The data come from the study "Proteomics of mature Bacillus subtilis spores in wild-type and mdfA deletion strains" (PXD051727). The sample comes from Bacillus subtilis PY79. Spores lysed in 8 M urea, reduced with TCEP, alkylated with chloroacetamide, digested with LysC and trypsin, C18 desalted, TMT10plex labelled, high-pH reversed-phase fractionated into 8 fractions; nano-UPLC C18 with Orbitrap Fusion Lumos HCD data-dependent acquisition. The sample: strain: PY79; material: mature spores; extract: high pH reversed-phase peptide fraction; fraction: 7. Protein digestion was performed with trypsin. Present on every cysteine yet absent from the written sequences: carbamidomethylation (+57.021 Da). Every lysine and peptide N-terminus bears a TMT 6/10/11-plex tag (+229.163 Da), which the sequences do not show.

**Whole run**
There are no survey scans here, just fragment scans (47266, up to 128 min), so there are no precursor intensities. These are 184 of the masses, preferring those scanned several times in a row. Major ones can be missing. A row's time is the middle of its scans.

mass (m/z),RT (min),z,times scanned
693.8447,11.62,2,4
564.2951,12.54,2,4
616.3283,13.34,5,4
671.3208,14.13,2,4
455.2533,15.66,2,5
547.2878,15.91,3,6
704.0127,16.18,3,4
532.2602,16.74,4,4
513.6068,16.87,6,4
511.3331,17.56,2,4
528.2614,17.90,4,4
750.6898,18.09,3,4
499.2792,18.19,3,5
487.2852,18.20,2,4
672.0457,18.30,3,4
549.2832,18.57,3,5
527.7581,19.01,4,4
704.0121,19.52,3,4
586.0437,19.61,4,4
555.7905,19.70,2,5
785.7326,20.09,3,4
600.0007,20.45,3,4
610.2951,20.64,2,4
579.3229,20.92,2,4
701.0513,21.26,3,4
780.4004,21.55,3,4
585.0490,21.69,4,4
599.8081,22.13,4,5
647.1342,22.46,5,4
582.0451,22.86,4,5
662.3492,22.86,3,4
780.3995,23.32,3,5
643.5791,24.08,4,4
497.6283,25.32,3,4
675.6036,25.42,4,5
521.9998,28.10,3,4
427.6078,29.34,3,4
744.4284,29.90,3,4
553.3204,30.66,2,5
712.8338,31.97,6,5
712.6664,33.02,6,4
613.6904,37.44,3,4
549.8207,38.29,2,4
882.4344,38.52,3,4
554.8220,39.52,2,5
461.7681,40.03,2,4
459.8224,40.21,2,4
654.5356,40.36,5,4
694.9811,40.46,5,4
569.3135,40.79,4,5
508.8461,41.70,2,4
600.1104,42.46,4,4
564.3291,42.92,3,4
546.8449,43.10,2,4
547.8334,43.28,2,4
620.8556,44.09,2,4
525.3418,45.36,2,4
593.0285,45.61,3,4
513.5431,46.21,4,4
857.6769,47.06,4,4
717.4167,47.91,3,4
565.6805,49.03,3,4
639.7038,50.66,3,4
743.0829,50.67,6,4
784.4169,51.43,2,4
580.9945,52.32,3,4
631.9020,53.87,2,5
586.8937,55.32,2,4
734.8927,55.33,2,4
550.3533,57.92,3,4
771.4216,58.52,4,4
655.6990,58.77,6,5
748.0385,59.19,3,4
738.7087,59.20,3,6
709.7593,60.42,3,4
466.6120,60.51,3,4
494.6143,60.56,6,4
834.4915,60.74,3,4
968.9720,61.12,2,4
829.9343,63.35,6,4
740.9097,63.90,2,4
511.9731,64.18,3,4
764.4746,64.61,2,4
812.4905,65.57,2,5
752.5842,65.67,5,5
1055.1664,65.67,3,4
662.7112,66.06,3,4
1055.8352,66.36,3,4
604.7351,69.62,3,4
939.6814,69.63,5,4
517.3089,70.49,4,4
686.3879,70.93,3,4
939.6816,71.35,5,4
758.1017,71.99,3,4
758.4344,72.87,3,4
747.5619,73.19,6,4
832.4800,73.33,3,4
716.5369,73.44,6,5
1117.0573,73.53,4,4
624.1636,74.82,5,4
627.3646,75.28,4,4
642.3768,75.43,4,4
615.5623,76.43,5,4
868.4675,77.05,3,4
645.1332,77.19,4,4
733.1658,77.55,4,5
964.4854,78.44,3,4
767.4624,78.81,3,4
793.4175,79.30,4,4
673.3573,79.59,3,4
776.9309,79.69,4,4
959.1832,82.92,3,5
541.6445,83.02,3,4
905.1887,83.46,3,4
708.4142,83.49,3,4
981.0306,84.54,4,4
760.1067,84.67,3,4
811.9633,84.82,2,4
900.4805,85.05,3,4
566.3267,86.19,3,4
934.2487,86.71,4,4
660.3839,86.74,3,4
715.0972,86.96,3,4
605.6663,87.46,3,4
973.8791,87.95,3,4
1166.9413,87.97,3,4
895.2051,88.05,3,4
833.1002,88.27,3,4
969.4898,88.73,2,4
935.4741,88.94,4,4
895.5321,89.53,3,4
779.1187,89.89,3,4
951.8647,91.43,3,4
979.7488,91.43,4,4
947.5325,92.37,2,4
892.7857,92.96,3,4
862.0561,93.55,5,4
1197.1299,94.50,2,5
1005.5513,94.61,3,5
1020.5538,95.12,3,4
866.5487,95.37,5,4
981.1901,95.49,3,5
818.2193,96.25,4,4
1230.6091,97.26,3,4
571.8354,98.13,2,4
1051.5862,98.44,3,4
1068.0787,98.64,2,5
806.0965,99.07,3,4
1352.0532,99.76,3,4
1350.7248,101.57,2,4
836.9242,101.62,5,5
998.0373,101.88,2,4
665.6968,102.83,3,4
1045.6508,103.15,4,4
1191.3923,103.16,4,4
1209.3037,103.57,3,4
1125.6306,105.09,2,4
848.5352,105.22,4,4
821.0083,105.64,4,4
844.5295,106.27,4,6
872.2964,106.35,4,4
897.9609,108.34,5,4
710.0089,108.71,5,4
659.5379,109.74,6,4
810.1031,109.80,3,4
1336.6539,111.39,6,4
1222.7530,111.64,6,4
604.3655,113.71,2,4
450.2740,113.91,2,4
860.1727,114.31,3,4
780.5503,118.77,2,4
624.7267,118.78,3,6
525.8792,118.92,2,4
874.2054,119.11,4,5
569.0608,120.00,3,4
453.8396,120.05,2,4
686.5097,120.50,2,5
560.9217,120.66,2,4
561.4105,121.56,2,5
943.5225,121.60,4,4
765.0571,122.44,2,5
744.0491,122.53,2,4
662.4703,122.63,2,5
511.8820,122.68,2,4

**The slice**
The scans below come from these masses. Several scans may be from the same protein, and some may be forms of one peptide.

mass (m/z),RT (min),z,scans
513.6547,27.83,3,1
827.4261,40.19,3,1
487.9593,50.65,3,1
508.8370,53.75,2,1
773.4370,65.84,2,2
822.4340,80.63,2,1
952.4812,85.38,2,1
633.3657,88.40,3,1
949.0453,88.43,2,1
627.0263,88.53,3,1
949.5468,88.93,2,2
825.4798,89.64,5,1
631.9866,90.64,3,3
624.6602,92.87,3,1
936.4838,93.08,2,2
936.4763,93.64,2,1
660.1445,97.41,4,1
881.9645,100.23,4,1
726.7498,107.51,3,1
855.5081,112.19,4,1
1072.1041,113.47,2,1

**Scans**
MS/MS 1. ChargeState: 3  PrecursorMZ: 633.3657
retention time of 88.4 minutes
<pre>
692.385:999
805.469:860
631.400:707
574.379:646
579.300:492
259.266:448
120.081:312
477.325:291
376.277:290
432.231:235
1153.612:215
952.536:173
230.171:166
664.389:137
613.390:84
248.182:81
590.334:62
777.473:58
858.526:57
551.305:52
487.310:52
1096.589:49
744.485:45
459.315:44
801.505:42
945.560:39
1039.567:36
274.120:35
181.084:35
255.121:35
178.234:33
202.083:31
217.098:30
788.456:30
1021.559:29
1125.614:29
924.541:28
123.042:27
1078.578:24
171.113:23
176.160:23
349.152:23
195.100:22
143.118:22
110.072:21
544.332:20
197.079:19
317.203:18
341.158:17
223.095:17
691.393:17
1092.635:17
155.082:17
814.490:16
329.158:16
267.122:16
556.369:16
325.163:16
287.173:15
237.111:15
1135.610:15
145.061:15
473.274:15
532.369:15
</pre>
Candidate: SDFIIFSGGLGPTK at M+1, very strong
Protein: Putative competence-damage inducible protein (cinA, P46323)
Explained peaks: F immonium at 120.081; internal GL-CO at 143.118; internal SG at 145.061; internal GP at 155.082; internal GL at 171.113; internal SGG at 202.083; whole tag at 230.171; b1 at 317.203; internal FSGG at 349.152; y1 at 376.277; b2 at 432.231; y2-H2O at 459.315; y2 at 477.325; a3 at 551.305; y3-H2O at 556.369; y3 at 574.379; b3 at 579.300; y4-H2O at 613.390; y4 at 631.400; a4 at 664.389; b4 at 692.385; y5 at 744.485; a5 at 777.473; y6 at 801.505; b5 at 805.469; y7 at 858.526; a6 at 924.541; y8 at 945.560; b6 at 952.536; b7-H2O at 1021.559; b7 at 1039.567; b8-H2O at 1078.578; y9 at 1092.635; b8 at 1096.589; a9 at 1125.614; b9-H2O at 1135.610; b9 at 1153.612

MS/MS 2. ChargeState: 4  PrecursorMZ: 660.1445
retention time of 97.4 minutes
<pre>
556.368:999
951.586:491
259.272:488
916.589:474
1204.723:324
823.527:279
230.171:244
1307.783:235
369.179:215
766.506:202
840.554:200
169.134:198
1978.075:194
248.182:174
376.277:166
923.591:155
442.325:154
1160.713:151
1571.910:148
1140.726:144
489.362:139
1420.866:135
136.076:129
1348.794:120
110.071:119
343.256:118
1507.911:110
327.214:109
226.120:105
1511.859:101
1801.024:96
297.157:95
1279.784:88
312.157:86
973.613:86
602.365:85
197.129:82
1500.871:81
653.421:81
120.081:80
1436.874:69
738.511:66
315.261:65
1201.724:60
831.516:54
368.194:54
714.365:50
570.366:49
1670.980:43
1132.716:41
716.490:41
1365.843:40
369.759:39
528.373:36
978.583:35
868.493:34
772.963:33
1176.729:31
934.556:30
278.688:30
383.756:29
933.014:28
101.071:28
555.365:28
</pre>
Candidate: TKIDPFFLHTFDNIIK at M+1, very strong
Protein: Carbamoyl phosphate synthase arginine-specific large chain (carB, P18185)
Explained peaks: H immonium at 110.071; F immonium at 120.081; whole tag at 230.171; y1 at 376.277; y2 at 489.362; y4 at 716.490; y5 at 831.516; b4 at 916.589; y6 at 978.583; a6 at 1132.716; b6 at 1160.713; a7 at 1279.784; b7 at 1307.783; b8 at 1420.866

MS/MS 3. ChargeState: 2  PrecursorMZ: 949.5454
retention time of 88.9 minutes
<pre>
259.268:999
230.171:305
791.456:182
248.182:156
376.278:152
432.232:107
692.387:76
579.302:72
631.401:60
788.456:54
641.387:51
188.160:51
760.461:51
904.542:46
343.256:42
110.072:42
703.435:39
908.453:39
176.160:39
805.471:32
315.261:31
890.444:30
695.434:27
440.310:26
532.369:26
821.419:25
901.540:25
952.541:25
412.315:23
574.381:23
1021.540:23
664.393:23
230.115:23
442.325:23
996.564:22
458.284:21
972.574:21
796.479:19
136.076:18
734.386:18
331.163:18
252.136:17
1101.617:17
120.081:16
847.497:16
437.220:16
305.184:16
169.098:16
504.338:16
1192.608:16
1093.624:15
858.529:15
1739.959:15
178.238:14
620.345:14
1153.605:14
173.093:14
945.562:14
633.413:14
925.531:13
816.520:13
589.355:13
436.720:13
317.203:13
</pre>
Candidate: SDFIIFSGGLGPTK at M+1, very strong
Protein: Putative competence-damage inducible protein (cinA, P46323)
Explained peaks: F immonium at 120.081; whole tag at 230.171; b1 at 317.203; y1 at 376.278; b2 at 432.232; y3 at 574.381; b3 at 579.302; y4 at 631.401; a4 at 664.393; b4 at 692.387; b5 at 805.471; y7 at 858.529; y8 at 945.562; b6 at 952.541

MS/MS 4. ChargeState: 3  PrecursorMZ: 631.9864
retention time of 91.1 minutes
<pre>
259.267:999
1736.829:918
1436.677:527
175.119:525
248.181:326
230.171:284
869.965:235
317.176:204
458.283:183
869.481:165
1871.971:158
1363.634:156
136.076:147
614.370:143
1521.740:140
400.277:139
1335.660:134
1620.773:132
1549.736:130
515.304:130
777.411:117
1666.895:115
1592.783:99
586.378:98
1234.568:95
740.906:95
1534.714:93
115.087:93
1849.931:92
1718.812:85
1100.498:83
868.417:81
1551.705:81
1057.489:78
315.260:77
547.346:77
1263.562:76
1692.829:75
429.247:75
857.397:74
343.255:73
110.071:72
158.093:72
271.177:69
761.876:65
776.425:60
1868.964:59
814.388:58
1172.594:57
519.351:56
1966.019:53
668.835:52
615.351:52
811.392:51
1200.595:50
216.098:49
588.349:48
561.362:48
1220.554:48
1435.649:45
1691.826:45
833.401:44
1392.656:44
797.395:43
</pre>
Candidate: none found

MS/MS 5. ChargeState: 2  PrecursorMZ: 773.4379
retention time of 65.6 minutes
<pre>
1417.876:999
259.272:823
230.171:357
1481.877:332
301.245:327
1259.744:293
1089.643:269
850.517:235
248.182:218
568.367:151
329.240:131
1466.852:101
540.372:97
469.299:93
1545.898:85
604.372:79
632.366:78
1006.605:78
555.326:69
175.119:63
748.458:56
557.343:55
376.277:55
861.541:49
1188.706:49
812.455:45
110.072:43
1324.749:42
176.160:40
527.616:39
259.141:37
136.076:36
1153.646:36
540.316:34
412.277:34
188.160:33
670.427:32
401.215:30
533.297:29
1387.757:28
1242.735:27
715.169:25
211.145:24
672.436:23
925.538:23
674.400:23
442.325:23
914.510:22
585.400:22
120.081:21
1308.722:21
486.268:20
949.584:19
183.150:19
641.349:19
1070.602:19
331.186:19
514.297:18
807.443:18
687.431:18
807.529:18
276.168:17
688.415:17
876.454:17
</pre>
Candidate: VM[+15.9949]GVPM[+15.9949]IPLATR, strong
Protein: Carbamoyl phosphate synthase arginine-specific large chain (carB, P18185)
Explained peaks: y1 at 175.119; whole tag at 230.171; y2-NH3 at 259.141; y2 at 276.168; a1 at 301.245; b1 at 329.240; b2-CH4SO at 412.277; b3-CH4SO at 469.299; b3 at 533.297; y5-NH3 at 540.316; y5 at 557.343; b4-CH4SO at 568.367; a4 at 604.372; b4 at 632.366; y6 at 670.427; b6-CH4SO at 812.455; y8-CH4SO at 850.517; b6 at 876.454; y8 at 914.510; b7-CH4SO at 925.538; y9-CH4SO at 949.584; y10-CH4SO at 1006.605; y10 at 1070.602; y11-CH4SO at 1153.646

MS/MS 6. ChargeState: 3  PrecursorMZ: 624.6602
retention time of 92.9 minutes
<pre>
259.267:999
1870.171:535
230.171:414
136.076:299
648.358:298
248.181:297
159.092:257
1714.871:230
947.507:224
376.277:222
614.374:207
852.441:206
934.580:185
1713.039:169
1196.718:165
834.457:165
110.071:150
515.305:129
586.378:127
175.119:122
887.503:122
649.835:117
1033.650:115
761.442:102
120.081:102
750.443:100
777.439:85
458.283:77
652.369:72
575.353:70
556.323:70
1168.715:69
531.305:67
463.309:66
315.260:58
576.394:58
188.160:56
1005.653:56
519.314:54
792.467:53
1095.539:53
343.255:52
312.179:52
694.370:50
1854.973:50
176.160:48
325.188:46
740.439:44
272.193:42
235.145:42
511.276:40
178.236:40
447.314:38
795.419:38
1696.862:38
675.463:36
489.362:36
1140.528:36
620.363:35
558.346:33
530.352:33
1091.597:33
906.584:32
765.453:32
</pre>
Candidate: IDGVYGWGTYWAVR, very strong
Protein: Spore cortex-lytic enzyme (sleB, P50739)
Explained peaks: Y immonium at 136.076; W immonium at 159.092; y1 at 175.119; whole tag at 230.171; a1 at 315.260; b1 at 343.255; b2 at 458.283; b3 at 515.305; y4 at 531.305; a4 at 586.378; b4 at 614.374; y5 at 694.370; b5 at 777.439; y6 at 795.419; b6 at 834.457; y7 at 852.441; y9 at 1095.539

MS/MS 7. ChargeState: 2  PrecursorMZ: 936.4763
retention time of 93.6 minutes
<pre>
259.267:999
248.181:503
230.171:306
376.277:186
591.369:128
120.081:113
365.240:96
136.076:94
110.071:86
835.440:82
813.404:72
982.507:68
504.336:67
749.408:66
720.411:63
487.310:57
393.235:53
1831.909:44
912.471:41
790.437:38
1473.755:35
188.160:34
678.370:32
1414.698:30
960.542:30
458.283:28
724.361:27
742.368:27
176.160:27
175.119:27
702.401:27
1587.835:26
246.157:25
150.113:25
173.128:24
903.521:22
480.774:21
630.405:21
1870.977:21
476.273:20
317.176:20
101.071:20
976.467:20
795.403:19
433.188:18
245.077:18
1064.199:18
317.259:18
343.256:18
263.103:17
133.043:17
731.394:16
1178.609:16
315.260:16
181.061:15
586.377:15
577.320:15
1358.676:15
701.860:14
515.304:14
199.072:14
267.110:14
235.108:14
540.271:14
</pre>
Same neutral mass as scan 6, at another charge. The peaks in common include that scan's b1, b2, b3 and y1.
Candidate: IDGVYGWGTYWAVR, strong
Protein: Spore cortex-lytic enzyme (sleB, P50739)
Explained peaks: Y immonium at 136.076; y1 at 175.119; whole tag at 230.171; a1 at 315.260; b1 at 343.256; b2 at 458.283; a3 at 487.310; b3 at 515.304; b9 at 1178.609; y12 at 1414.698

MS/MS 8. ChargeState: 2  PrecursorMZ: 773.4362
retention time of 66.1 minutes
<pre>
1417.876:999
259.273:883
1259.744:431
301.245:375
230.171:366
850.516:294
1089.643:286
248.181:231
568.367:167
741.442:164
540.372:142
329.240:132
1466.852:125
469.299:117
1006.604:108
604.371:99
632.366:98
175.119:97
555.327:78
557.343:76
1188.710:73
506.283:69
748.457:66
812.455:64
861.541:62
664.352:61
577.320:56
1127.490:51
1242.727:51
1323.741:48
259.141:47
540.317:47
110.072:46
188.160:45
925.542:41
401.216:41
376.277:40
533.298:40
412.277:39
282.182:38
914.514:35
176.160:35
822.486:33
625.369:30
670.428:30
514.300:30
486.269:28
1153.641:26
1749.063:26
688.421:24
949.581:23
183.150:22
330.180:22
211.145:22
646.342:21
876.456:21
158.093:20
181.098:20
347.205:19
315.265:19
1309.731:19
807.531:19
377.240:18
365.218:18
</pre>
The same precursor as scan 5. Shared peaks include scan 5's b1, b3, b4, b6, y1, y5, y6 and y8.
Candidate: VM[+15.9949]GVPM[+15.9949]IPLATR, very strong
Protein: Carbamoyl phosphate synthase arginine-specific large chain (carB, P18185)
Explained peaks: y1-NH3 at 158.093; y1 at 175.119; whole tag at 230.171; y2-NH3 at 259.141; a1 at 301.245; b1 at 329.240; y3-NH3 at 330.180; y3 at 347.205; b2-CH4SO at 412.277; b3-CH4SO at 469.299; b3 at 533.298; y5-NH3 at 540.317; y5 at 557.343; b4-CH4SO at 568.367; a4 at 604.371; b4 at 632.366; y6 at 670.428; precursor-CH4SO++ at 741.442; b6-CH4SO at 812.455; y8-CH4SO at 850.516; b6 at 876.456; y8 at 914.514; b7-CH4SO at 925.542; y9-CH4SO at 949.581; y10-CH4SO at 1006.604; y11-CH4SO at 1153.641

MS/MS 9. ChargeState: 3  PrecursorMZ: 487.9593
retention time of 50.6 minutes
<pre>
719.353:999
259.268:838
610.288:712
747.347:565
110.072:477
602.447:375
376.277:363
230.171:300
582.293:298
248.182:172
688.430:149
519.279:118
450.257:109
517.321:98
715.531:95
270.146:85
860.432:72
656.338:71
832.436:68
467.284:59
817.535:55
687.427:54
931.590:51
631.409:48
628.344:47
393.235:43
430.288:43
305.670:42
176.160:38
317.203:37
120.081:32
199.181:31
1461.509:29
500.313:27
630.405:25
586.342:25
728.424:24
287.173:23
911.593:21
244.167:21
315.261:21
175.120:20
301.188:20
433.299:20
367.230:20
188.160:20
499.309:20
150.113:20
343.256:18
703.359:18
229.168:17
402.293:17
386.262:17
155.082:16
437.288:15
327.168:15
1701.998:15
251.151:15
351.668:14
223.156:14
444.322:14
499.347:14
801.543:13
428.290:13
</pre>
Candidate: YGCHLILK, very strong
Protein: Putative competence-damage inducible protein (cinA, P46323)
Explained peaks: H immonium at 110.072; internal HL-CO at 223.156; whole tag at 230.171; internal HL at 251.151; y1 at 376.277; b1 at 393.235; b2 at 450.257; a3 at 582.293; y3 at 602.447; b3 at 610.288; y4 at 715.531; a4 at 719.353; b4 at 747.347; a5 at 832.436; b5 at 860.432

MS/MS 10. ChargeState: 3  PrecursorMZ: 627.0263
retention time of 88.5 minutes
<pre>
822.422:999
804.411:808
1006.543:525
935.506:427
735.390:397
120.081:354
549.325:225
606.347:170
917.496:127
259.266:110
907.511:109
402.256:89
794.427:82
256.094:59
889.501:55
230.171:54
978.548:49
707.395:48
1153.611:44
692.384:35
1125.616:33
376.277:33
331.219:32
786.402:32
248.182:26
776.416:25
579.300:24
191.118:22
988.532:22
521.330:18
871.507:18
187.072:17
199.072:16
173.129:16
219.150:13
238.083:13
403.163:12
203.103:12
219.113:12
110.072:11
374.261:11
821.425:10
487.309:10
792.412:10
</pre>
Candidate: not identified

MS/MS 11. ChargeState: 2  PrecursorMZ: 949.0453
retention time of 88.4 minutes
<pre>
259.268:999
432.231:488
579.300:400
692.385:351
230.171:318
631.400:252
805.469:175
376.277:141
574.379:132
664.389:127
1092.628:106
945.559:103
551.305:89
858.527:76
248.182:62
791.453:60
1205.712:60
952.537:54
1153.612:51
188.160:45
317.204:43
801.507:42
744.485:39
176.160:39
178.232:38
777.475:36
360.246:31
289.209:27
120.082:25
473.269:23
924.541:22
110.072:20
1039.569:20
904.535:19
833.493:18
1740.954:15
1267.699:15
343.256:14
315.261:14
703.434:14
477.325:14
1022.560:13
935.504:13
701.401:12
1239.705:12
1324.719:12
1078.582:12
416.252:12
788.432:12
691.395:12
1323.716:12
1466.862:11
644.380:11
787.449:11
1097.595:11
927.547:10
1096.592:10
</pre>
Candidate: SDFIIFSGGLGPTK, very strong
Protein: Putative competence-damage inducible protein (cinA, P46323)
Explained peaks: F immonium at 120.082; whole tag at 230.171; a1 at 289.209; b1 at 317.204; y1 at 376.277; b2 at 432.231; y2 at 477.325; a3 at 551.305; y3 at 574.379; b3 at 579.300; y4 at 631.400; a4 at 664.389; b4 at 692.385; y5 at 744.485; a5 at 777.475; y6 at 801.507; b5 at 805.469; y7 at 858.527; a6 at 924.541; y8-H2O at 927.547; y8 at 945.559; b6 at 952.537; b7 at 1039.569; b8-H2O at 1078.582; y9 at 1092.628; b8 at 1096.592; b8 isotope at 1097.595; b9 at 1153.612; y10 at 1205.712; b11 at 1323.716; b11 isotope at 1324.719

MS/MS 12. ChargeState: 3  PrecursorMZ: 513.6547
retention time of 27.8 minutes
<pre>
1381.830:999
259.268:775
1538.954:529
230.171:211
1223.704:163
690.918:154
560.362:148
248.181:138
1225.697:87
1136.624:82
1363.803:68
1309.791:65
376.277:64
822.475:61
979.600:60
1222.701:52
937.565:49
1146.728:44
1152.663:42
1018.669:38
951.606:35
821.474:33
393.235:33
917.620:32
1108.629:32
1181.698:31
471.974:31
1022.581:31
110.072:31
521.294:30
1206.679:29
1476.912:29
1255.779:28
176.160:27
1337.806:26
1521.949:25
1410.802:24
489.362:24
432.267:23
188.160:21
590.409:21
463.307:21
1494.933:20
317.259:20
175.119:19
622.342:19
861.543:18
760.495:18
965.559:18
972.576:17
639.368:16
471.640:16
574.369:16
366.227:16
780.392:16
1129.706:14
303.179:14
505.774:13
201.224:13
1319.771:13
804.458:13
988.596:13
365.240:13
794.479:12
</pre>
Candidate: YQTKPSK, strong
Protein: Spore cortex-lytic enzyme (sleB, P50739)
Explained peaks: whole tag at 230.171; a1 at 365.240; y1 at 376.277; b1 at 393.235; y2 at 463.307; b2 at 521.294; y3 at 560.362; b3 at 622.342; y4 at 917.620; a4 at 951.606; b4 at 979.600; y5 at 1018.669; y6-NH3 at 1129.706; y6 at 1146.728; precursor at 1538.954

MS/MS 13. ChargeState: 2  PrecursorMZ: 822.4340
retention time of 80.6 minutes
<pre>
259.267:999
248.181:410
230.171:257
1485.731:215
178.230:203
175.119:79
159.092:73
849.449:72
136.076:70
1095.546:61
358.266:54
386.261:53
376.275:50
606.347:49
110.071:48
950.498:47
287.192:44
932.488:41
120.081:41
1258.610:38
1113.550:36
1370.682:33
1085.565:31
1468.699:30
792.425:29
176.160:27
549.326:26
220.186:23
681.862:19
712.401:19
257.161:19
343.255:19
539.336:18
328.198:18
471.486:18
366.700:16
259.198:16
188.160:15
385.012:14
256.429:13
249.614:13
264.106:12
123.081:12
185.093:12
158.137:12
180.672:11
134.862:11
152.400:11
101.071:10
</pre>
Relative to scan 6, this peptide measures about 228.11 Da lighter. The peaks in common include that scan's y1 and y9. Moved by the same mass: that scan's b3 to 287.192 (b1 here), b4 to 386.261 (b2 here), b5 to 549.326 (b3 here), b6 to 606.347 (b4 here).
Candidate: GVYGWGTYWAVR, very strong
Protein: Spore cortex-lytic enzyme (sleB, P50739)
Explained peaks: Y immonium at 136.076; W immonium at 159.092; y1 at 175.119; whole tag at 230.171; y2-NH3 at 257.161; a1 at 259.198; b1 at 287.192; y3-NH3 at 328.198; a2 at 358.266; b2 at 386.261; b3 at 549.326; b4 at 606.347; b5 at 792.425; b6 at 849.449; b7-H2O at 932.488; b7 at 950.498; a8 at 1085.565; y9 at 1095.546; b8 at 1113.550; y10 at 1258.610; b10 at 1370.682

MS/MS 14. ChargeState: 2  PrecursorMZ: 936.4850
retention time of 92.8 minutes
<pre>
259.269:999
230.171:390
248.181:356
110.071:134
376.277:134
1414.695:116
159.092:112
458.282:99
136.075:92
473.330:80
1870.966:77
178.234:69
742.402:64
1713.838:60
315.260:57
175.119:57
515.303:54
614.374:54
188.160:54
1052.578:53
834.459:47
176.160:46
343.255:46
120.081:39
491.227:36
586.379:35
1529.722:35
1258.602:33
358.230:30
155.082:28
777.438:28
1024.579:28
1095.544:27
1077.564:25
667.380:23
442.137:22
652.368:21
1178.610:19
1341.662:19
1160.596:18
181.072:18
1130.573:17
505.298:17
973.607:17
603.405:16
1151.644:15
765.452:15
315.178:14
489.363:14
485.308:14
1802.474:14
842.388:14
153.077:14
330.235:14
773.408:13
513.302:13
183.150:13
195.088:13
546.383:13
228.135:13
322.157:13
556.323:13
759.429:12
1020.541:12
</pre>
The same neutral mass as scan 6, at another charge and at about the same time. The peaks in common include scan 6's b1, b2, b3, b4, b5, b6, y1 and y9.
Candidate: IDGVYGWGTYWAVR, very strong
Protein: Spore cortex-lytic enzyme (sleB, P50739)
Explained peaks: Y immonium at 136.075; W immonium at 159.092; y1 at 175.119; whole tag at 230.171; a1 at 315.260; b1 at 343.255; b2 at 458.282; b3 at 515.303; a4 at 586.379; b4 at 614.374; b5-H2O at 759.429; b5 at 777.438; b6 at 834.459; b7 at 1020.541; b8 at 1077.564; y9 at 1095.544; b9-H2O at 1160.596; b9 at 1178.610; y10 at 1258.602; b10 at 1341.662; y12 at 1414.695; y13 at 1529.722

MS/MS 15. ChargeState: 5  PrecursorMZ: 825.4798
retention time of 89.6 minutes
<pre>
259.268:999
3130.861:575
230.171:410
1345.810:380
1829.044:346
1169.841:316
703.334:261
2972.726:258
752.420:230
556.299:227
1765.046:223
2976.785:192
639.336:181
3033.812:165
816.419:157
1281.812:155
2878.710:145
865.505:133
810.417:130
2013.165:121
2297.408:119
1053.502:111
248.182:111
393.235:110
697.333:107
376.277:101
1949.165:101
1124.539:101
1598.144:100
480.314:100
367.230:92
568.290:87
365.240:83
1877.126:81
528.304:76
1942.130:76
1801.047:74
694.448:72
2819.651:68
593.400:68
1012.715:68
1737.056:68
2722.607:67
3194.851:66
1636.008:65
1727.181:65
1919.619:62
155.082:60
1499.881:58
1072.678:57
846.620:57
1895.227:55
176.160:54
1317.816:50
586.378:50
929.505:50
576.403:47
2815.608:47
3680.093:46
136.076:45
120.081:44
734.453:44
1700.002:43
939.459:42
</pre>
Candidate: YYM[+15.9949]LLPGPPSELRPM[+15.9949]FENEAKPLLLKK, strong
Protein: Putative competence-damage inducible protein (cinA, P46323)
Explained peaks: F immonium at 120.081; Y immonium at 136.076; whole tag at 230.171; a1 at 365.240; y1 at 376.277; b1 at 393.235; a2 at 528.304; b2 at 556.299; y9+++ at 576.403; b3-CH4SO at 639.336; b3 at 703.334; b4-CH4SO at 752.420; b4 at 816.419; y3 at 846.620; b5-CH4SO at 865.505; b5 at 929.505; y6 at 1169.841; y8 at 1598.144; y9 at 1727.181; y20-CH4SO at 2976.785; y21-CH4SO at 3033.812; y22-CH4SO at 3130.861; y22 at 3194.851
Looks chimeric with: HILTFM[+15.9949]KPGISEIAVANELEFYM[+15.9949]R [z=4] - b2 at 480.314; b3 at 593.400; b4 at 694.448; b7 at 1345.810; b9 at 1499.881; b11 at 1700.002; b12 at 1829.044; b13 at 1942.130; b14 at 2013.165

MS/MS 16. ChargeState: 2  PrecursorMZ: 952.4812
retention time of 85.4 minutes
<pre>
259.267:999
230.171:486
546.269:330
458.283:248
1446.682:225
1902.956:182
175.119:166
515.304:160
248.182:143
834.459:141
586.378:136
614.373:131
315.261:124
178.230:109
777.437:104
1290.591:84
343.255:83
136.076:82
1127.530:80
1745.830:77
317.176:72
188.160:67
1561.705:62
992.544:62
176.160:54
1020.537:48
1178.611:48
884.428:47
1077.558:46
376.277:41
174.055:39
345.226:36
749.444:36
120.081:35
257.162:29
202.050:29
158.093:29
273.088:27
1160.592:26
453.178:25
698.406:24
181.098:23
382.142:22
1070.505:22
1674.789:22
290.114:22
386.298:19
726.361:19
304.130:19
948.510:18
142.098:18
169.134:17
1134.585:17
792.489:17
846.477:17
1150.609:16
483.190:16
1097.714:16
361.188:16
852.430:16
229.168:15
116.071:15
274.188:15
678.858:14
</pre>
Relative to scan 6, the neutral mass is about 31.99 Da heavier. Shared peaks include scan 6's b1, b2, b3, b4, b5, b6 and y1. Shifted by that mass: that scan's y5 to 726.361, y7 to 884.428, y9 to 1127.530.
Candidate: IDGVYGWGTYW[+31.9898]AVR, strong
Protein: Spore cortex-lytic enzyme (sleB, P50739)
Explained peaks: Y immonium at 136.076; y1-NH3 at 158.093; y1 at 175.119; whole tag at 230.171; y2-NH3 at 257.162; y2 at 274.188; internal W[+31.9898]A at 290.114; a1 at 315.261; b1 at 343.255; y3 at 345.226; internal YW[+31.9898] at 382.142; internal YW[+31.9898]A at 453.178; b2 at 458.283; internal TYW[+31.9898] at 483.190; b3 at 515.304; y4-NH3 at 546.269; a4 at 586.378; b4 at 614.373; y5 at 726.361; a5 at 749.444; b5 at 777.437; b6 at 834.459; y7 at 884.428; a7 at 992.544; b7 at 1020.537; y8 at 1070.505; b8 at 1077.558; y9 at 1127.530; a9 at 1150.609; b9-H2O at 1160.592; b9 at 1178.611; y10 at 1290.591; y12 at 1446.682; y13 at 1561.705

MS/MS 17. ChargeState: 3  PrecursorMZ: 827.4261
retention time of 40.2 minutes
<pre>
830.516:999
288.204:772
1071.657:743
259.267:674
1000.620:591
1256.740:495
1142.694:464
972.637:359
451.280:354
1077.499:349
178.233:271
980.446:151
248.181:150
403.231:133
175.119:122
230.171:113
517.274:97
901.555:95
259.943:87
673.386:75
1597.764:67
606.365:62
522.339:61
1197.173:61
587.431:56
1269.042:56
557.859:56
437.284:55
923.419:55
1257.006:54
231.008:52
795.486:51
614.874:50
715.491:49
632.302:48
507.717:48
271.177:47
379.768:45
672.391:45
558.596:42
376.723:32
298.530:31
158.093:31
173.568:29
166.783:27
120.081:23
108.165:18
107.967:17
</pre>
Candidate: KQDAVAANM[+15.9949]PGGFSN[+0.9840]NDIR, moderate; alternatively KQDAVAANM[+15.9949]PGGFSNN[+0.9840]DIR, very weak
Localization is not certain.
Protein: Spore cortex-lytic enzyme (sleB, P50739)
Explained peaks for the leading candidate: F immonium at 120.081; y1-NH3 at 158.093; y1 at 175.119; whole tag at 230.171; y2-NH3 at 271.177; y2 at 288.204; y3 at 403.231; b4++ at 451.280; y4 at 517.274; b1 at 587.431; y5 at 632.302; b2 at 715.491; b3 at 830.516; b4 at 901.555; y8 at 923.419; y9 at 980.446; b5 at 1000.620; b6 at 1071.657; y10 at 1077.499; b7 at 1142.694; b8 at 1256.740

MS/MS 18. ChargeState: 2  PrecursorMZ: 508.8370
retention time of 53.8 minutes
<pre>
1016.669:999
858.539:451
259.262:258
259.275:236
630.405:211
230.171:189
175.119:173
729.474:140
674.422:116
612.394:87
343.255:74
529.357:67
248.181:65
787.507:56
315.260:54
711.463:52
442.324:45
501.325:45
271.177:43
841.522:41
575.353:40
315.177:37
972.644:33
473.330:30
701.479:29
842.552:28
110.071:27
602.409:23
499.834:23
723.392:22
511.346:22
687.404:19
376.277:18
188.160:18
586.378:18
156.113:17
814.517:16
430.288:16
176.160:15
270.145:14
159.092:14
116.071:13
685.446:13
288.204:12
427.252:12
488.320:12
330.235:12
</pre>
Candidate: IVSTVLR, very strong
Protein: Putative competence-damage inducible protein (cinA, P46323)
Explained peaks: y1 at 175.119; whole tag at 230.171; y2-NH3 at 271.177; y2 at 288.204; a1 at 315.260; b1 at 343.255; b2 at 442.324; y4 at 488.320; precursor-H2O++ at 499.834; b3-H2O at 511.346; b3 at 529.357; y5 at 575.353; a4 at 602.409; b4-H2O at 612.394; b4 at 630.405; y6 at 674.422; a5 at 701.479; b5-H2O at 711.463; b5 at 729.474; b6 at 842.552; precursor at 1016.669

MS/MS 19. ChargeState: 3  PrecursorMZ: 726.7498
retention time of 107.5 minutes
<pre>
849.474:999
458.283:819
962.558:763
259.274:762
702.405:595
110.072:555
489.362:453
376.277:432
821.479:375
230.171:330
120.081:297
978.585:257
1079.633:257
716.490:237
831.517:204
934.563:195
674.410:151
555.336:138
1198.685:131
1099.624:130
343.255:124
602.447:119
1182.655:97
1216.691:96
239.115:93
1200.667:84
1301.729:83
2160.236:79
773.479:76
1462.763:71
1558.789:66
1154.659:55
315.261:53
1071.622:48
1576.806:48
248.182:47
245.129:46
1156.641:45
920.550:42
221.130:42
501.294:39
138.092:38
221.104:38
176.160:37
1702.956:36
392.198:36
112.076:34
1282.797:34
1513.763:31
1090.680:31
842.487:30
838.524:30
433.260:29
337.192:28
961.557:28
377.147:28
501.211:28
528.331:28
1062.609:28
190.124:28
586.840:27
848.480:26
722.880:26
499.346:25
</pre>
Candidate: IDPFFLHTFDNIIK, very strong
Protein: Carbamoyl phosphate synthase arginine-specific large chain (carB, P18185)
Explained peaks: H immonium at 110.072; F immonium at 120.081; internal HT-H2O at 221.104; whole tag at 230.171; internal HT at 239.115; internal PF at 245.129; a1 at 315.261; b1 at 343.255; y1 at 376.277; internal FDN at 377.147; internal PFF at 392.198; b2 at 458.283; y2 at 489.362; internal HTFD at 501.211; b3 at 555.336; y3 at 602.447; a4 at 674.410; b4 at 702.405; y4 at 716.490; b10-H2O++ at 722.880; a5 at 821.479; y5 at 831.517; b5 at 849.474; a6 at 934.563; y6-NH3 at 961.557; b6 at 962.558; y6 at 978.585; y7-NH3 at 1062.609; a7 at 1071.622; y7 at 1079.633; b7 at 1099.624; b8-H2O at 1182.655; y8-H2O at 1198.685; b8 at 1200.667; y8 at 1216.691; b10 at 1462.763; b11-H2O at 1558.789; b11 at 1576.806; y12-H2O at 1702.956

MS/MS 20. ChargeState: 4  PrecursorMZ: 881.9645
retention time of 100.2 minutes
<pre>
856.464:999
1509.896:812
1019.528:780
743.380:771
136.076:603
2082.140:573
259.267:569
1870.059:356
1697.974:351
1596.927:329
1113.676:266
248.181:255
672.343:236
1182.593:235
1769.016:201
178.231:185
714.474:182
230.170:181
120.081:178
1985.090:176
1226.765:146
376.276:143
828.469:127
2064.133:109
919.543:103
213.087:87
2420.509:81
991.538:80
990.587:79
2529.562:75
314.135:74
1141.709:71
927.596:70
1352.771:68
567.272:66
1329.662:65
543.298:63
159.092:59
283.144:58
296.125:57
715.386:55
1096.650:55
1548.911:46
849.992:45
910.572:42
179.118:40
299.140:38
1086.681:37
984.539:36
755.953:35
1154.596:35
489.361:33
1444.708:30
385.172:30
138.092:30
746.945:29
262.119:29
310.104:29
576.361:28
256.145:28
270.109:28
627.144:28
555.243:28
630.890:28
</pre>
Candidate: PSEEALYYFNPDTATSPWIWGRPQIK, very strong
Protein: Spore cortex-lytic enzyme (sleB, P50739)
Explained peaks: F immonium at 120.081; Y immonium at 136.076; W immonium at 159.092; internal PD at 213.087; whole tag at 230.170; internal FN at 262.119; internal PDT-H2O at 296.125; internal PDT at 314.135; y1 at 376.276; internal PDTA at 385.172; y2 at 489.361; b3 at 543.298; b4 at 672.343; y4 at 714.474; a5 at 715.386; b5 at 743.380; y10-NH3++ at 746.945; a6 at 828.469; b6 at 856.464; y6-NH3 at 910.572; y6 at 927.596; y15-NH3++ at 984.539; a7 at 991.538; b7 at 1019.528; y7-NH3 at 1096.650; y7 at 1113.676; a8 at 1154.596; b8 at 1182.593; y8 at 1226.765; b9 at 1329.662; y10 at 1509.896; y11 at 1596.927; y12 at 1697.974; y13 at 1769.016; y14 at 1870.059; y15 at 1985.090; y16-H2O at 2064.133; y16 at 2082.140

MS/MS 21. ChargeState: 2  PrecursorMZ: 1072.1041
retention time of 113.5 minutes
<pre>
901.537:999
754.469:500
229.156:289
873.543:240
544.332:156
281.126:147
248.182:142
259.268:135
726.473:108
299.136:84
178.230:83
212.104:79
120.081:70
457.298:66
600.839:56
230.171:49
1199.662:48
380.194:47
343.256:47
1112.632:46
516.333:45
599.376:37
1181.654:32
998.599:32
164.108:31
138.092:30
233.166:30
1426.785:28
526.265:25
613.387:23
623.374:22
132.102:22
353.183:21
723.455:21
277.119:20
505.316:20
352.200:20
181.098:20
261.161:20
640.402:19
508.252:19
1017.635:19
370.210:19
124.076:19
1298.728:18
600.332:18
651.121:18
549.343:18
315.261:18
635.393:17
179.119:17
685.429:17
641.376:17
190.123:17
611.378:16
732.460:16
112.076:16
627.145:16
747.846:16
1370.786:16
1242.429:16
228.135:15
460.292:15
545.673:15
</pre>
Candidate: LNSPLFPNSVAGVIFEPL, very strong
Protein: Spore cortex-lytic enzyme (sleB, P50739)
Explained peaks: F immonium at 120.081; y1 at 132.102; internal PN at 212.104; internal VAG at 228.135; y2 at 229.156; whole tag at 230.171; internal LF-CO at 233.166; internal LF at 261.161; internal FE at 277.119; internal NSP-H2O at 281.126; internal NSP at 299.136; a1 at 315.261; b1 at 343.256; b2 at 457.298; a3 at 516.333; internal PNSVAG at 526.265; b3 at 544.332; b4-H2O at 623.374; a5 at 726.473; b5 at 754.469; a6 at 873.543; b6 at 901.537; b7 at 998.599; b8 at 1112.632; b9-H2O at 1181.654; b9 at 1199.662; b10 at 1298.728; b12 at 1426.785

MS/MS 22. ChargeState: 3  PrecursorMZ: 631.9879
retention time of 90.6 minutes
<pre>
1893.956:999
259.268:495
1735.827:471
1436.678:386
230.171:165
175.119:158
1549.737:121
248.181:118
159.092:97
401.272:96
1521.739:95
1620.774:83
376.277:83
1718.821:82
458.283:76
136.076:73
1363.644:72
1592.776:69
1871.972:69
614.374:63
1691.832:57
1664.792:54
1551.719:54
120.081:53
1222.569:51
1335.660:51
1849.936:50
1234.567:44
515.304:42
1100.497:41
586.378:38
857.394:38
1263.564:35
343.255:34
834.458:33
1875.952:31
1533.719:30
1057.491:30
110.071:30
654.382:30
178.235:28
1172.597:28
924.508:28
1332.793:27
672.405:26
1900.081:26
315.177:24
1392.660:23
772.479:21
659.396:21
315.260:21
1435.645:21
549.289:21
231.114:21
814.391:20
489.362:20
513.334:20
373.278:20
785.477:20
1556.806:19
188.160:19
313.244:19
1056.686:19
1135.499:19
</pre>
Candidate: unknown

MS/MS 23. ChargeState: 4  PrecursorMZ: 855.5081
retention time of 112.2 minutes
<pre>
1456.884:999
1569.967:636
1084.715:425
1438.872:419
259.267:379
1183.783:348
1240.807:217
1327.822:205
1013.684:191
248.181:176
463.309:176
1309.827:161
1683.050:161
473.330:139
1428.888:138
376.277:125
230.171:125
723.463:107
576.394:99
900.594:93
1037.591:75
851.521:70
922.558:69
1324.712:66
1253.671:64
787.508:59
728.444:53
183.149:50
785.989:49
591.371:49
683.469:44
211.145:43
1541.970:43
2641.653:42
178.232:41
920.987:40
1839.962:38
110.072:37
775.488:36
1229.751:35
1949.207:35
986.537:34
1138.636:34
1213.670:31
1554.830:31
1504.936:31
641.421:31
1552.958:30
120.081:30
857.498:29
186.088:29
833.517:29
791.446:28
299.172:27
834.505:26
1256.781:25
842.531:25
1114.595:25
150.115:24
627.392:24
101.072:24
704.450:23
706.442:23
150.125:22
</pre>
Candidate: KAEIIAVGSELLLGQIANTN[+0.9840]AQFISK at M+2, strong
Protein: Putative competence-damage inducible protein (cinA, P46323)
Explained peaks: Q immonium at 101.072; F immonium at 120.081; internal GQ at 186.088; whole tag at 230.171; internal LGQ at 299.172; y1 at 376.277; y2 at 463.309; y3 at 576.394; y4-NH3 at 706.442; y4 at 723.463; b3 at 787.508; y5-H2O at 833.517; y5 at 851.521; b4 at 900.594; y6 at 922.558; b5 at 1013.684; y7 at 1037.591; b6 at 1084.715; y8 at 1138.636; b7 at 1183.783; b8 at 1240.807; b9-H2O at 1309.827; a10 at 1428.888; b10-H2O at 1438.872; b10 at 1456.884; a11 at 1541.970; b11 at 1569.967; b12 at 1683.050

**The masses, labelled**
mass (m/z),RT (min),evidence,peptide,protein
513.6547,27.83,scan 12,YQTKPSK,sleB
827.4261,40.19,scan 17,KQDAVAANM[+15.9949]PGGFSN[+0.9840]NDIR (site uncertain),sleB
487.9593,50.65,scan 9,YGCHLILK,cinA
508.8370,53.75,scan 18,IVSTVLR,cinA
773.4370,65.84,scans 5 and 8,VM[+15.9949]GVPM[+15.9949]IPLATR,carB
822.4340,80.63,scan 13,GVYGWGTYWAVR,sleB
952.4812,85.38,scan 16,IDGVYGWGTYW[+31.9898]AVR,sleB
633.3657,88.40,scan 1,SDFIIFSGGLGPTK at M+1,cinA
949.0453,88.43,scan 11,SDFIIFSGGLGPTK,cinA
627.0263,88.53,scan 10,no label,-
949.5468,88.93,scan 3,SDFIIFSGGLGPTK at M+1,cinA
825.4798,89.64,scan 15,YYM[+15.9949]LLPGPPSELRPM[+15.9949]FENEAKPLLLKK,cinA
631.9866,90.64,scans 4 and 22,no label,-
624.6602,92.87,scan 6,IDGVYGWGTYWAVR,sleB
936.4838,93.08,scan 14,IDGVYGWGTYWAVR,sleB
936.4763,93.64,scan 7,IDGVYGWGTYWAVR,sleB
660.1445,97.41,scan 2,TKIDPFFLHTFDNIIK at M+1,carB
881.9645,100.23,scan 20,PSEEALYYFNPDTATSPWIWGRPQIK,sleB
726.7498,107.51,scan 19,IDPFFLHTFDNIIK,carB
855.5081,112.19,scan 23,KAEIIAVGSELLLGQIANTN[+0.9840]AQFISK at M+2,cinA
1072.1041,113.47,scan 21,LNSPLFPNSVAGVIFEPL,sleB

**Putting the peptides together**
- Scans 1, 3, 9, 11, 15, 18 and 23: 5 peptides of Putative competence-damage inducible protein (cinA, P46323). These scans cover residues 6-31, 64-77, 149-175, 182-188 and 404-411 of its 416 residues.
- Scans 2, 5, 8 and 19: 3 peptides of Carbamoyl phosphate synthase arginine-specific large chain (carB, P18185). These scans cover residues 452-467 and 849-860 of its 1030 residues.
- Scans 6, 7, 12, 13, 14, 16, 17, 20 and 21: 6 peptides of Spore cortex-lytic enzyme (sleB, P50739). These scans cover residues 61-74, 128-134, 176-194, 223-240 and 271-296 of its 305 residues.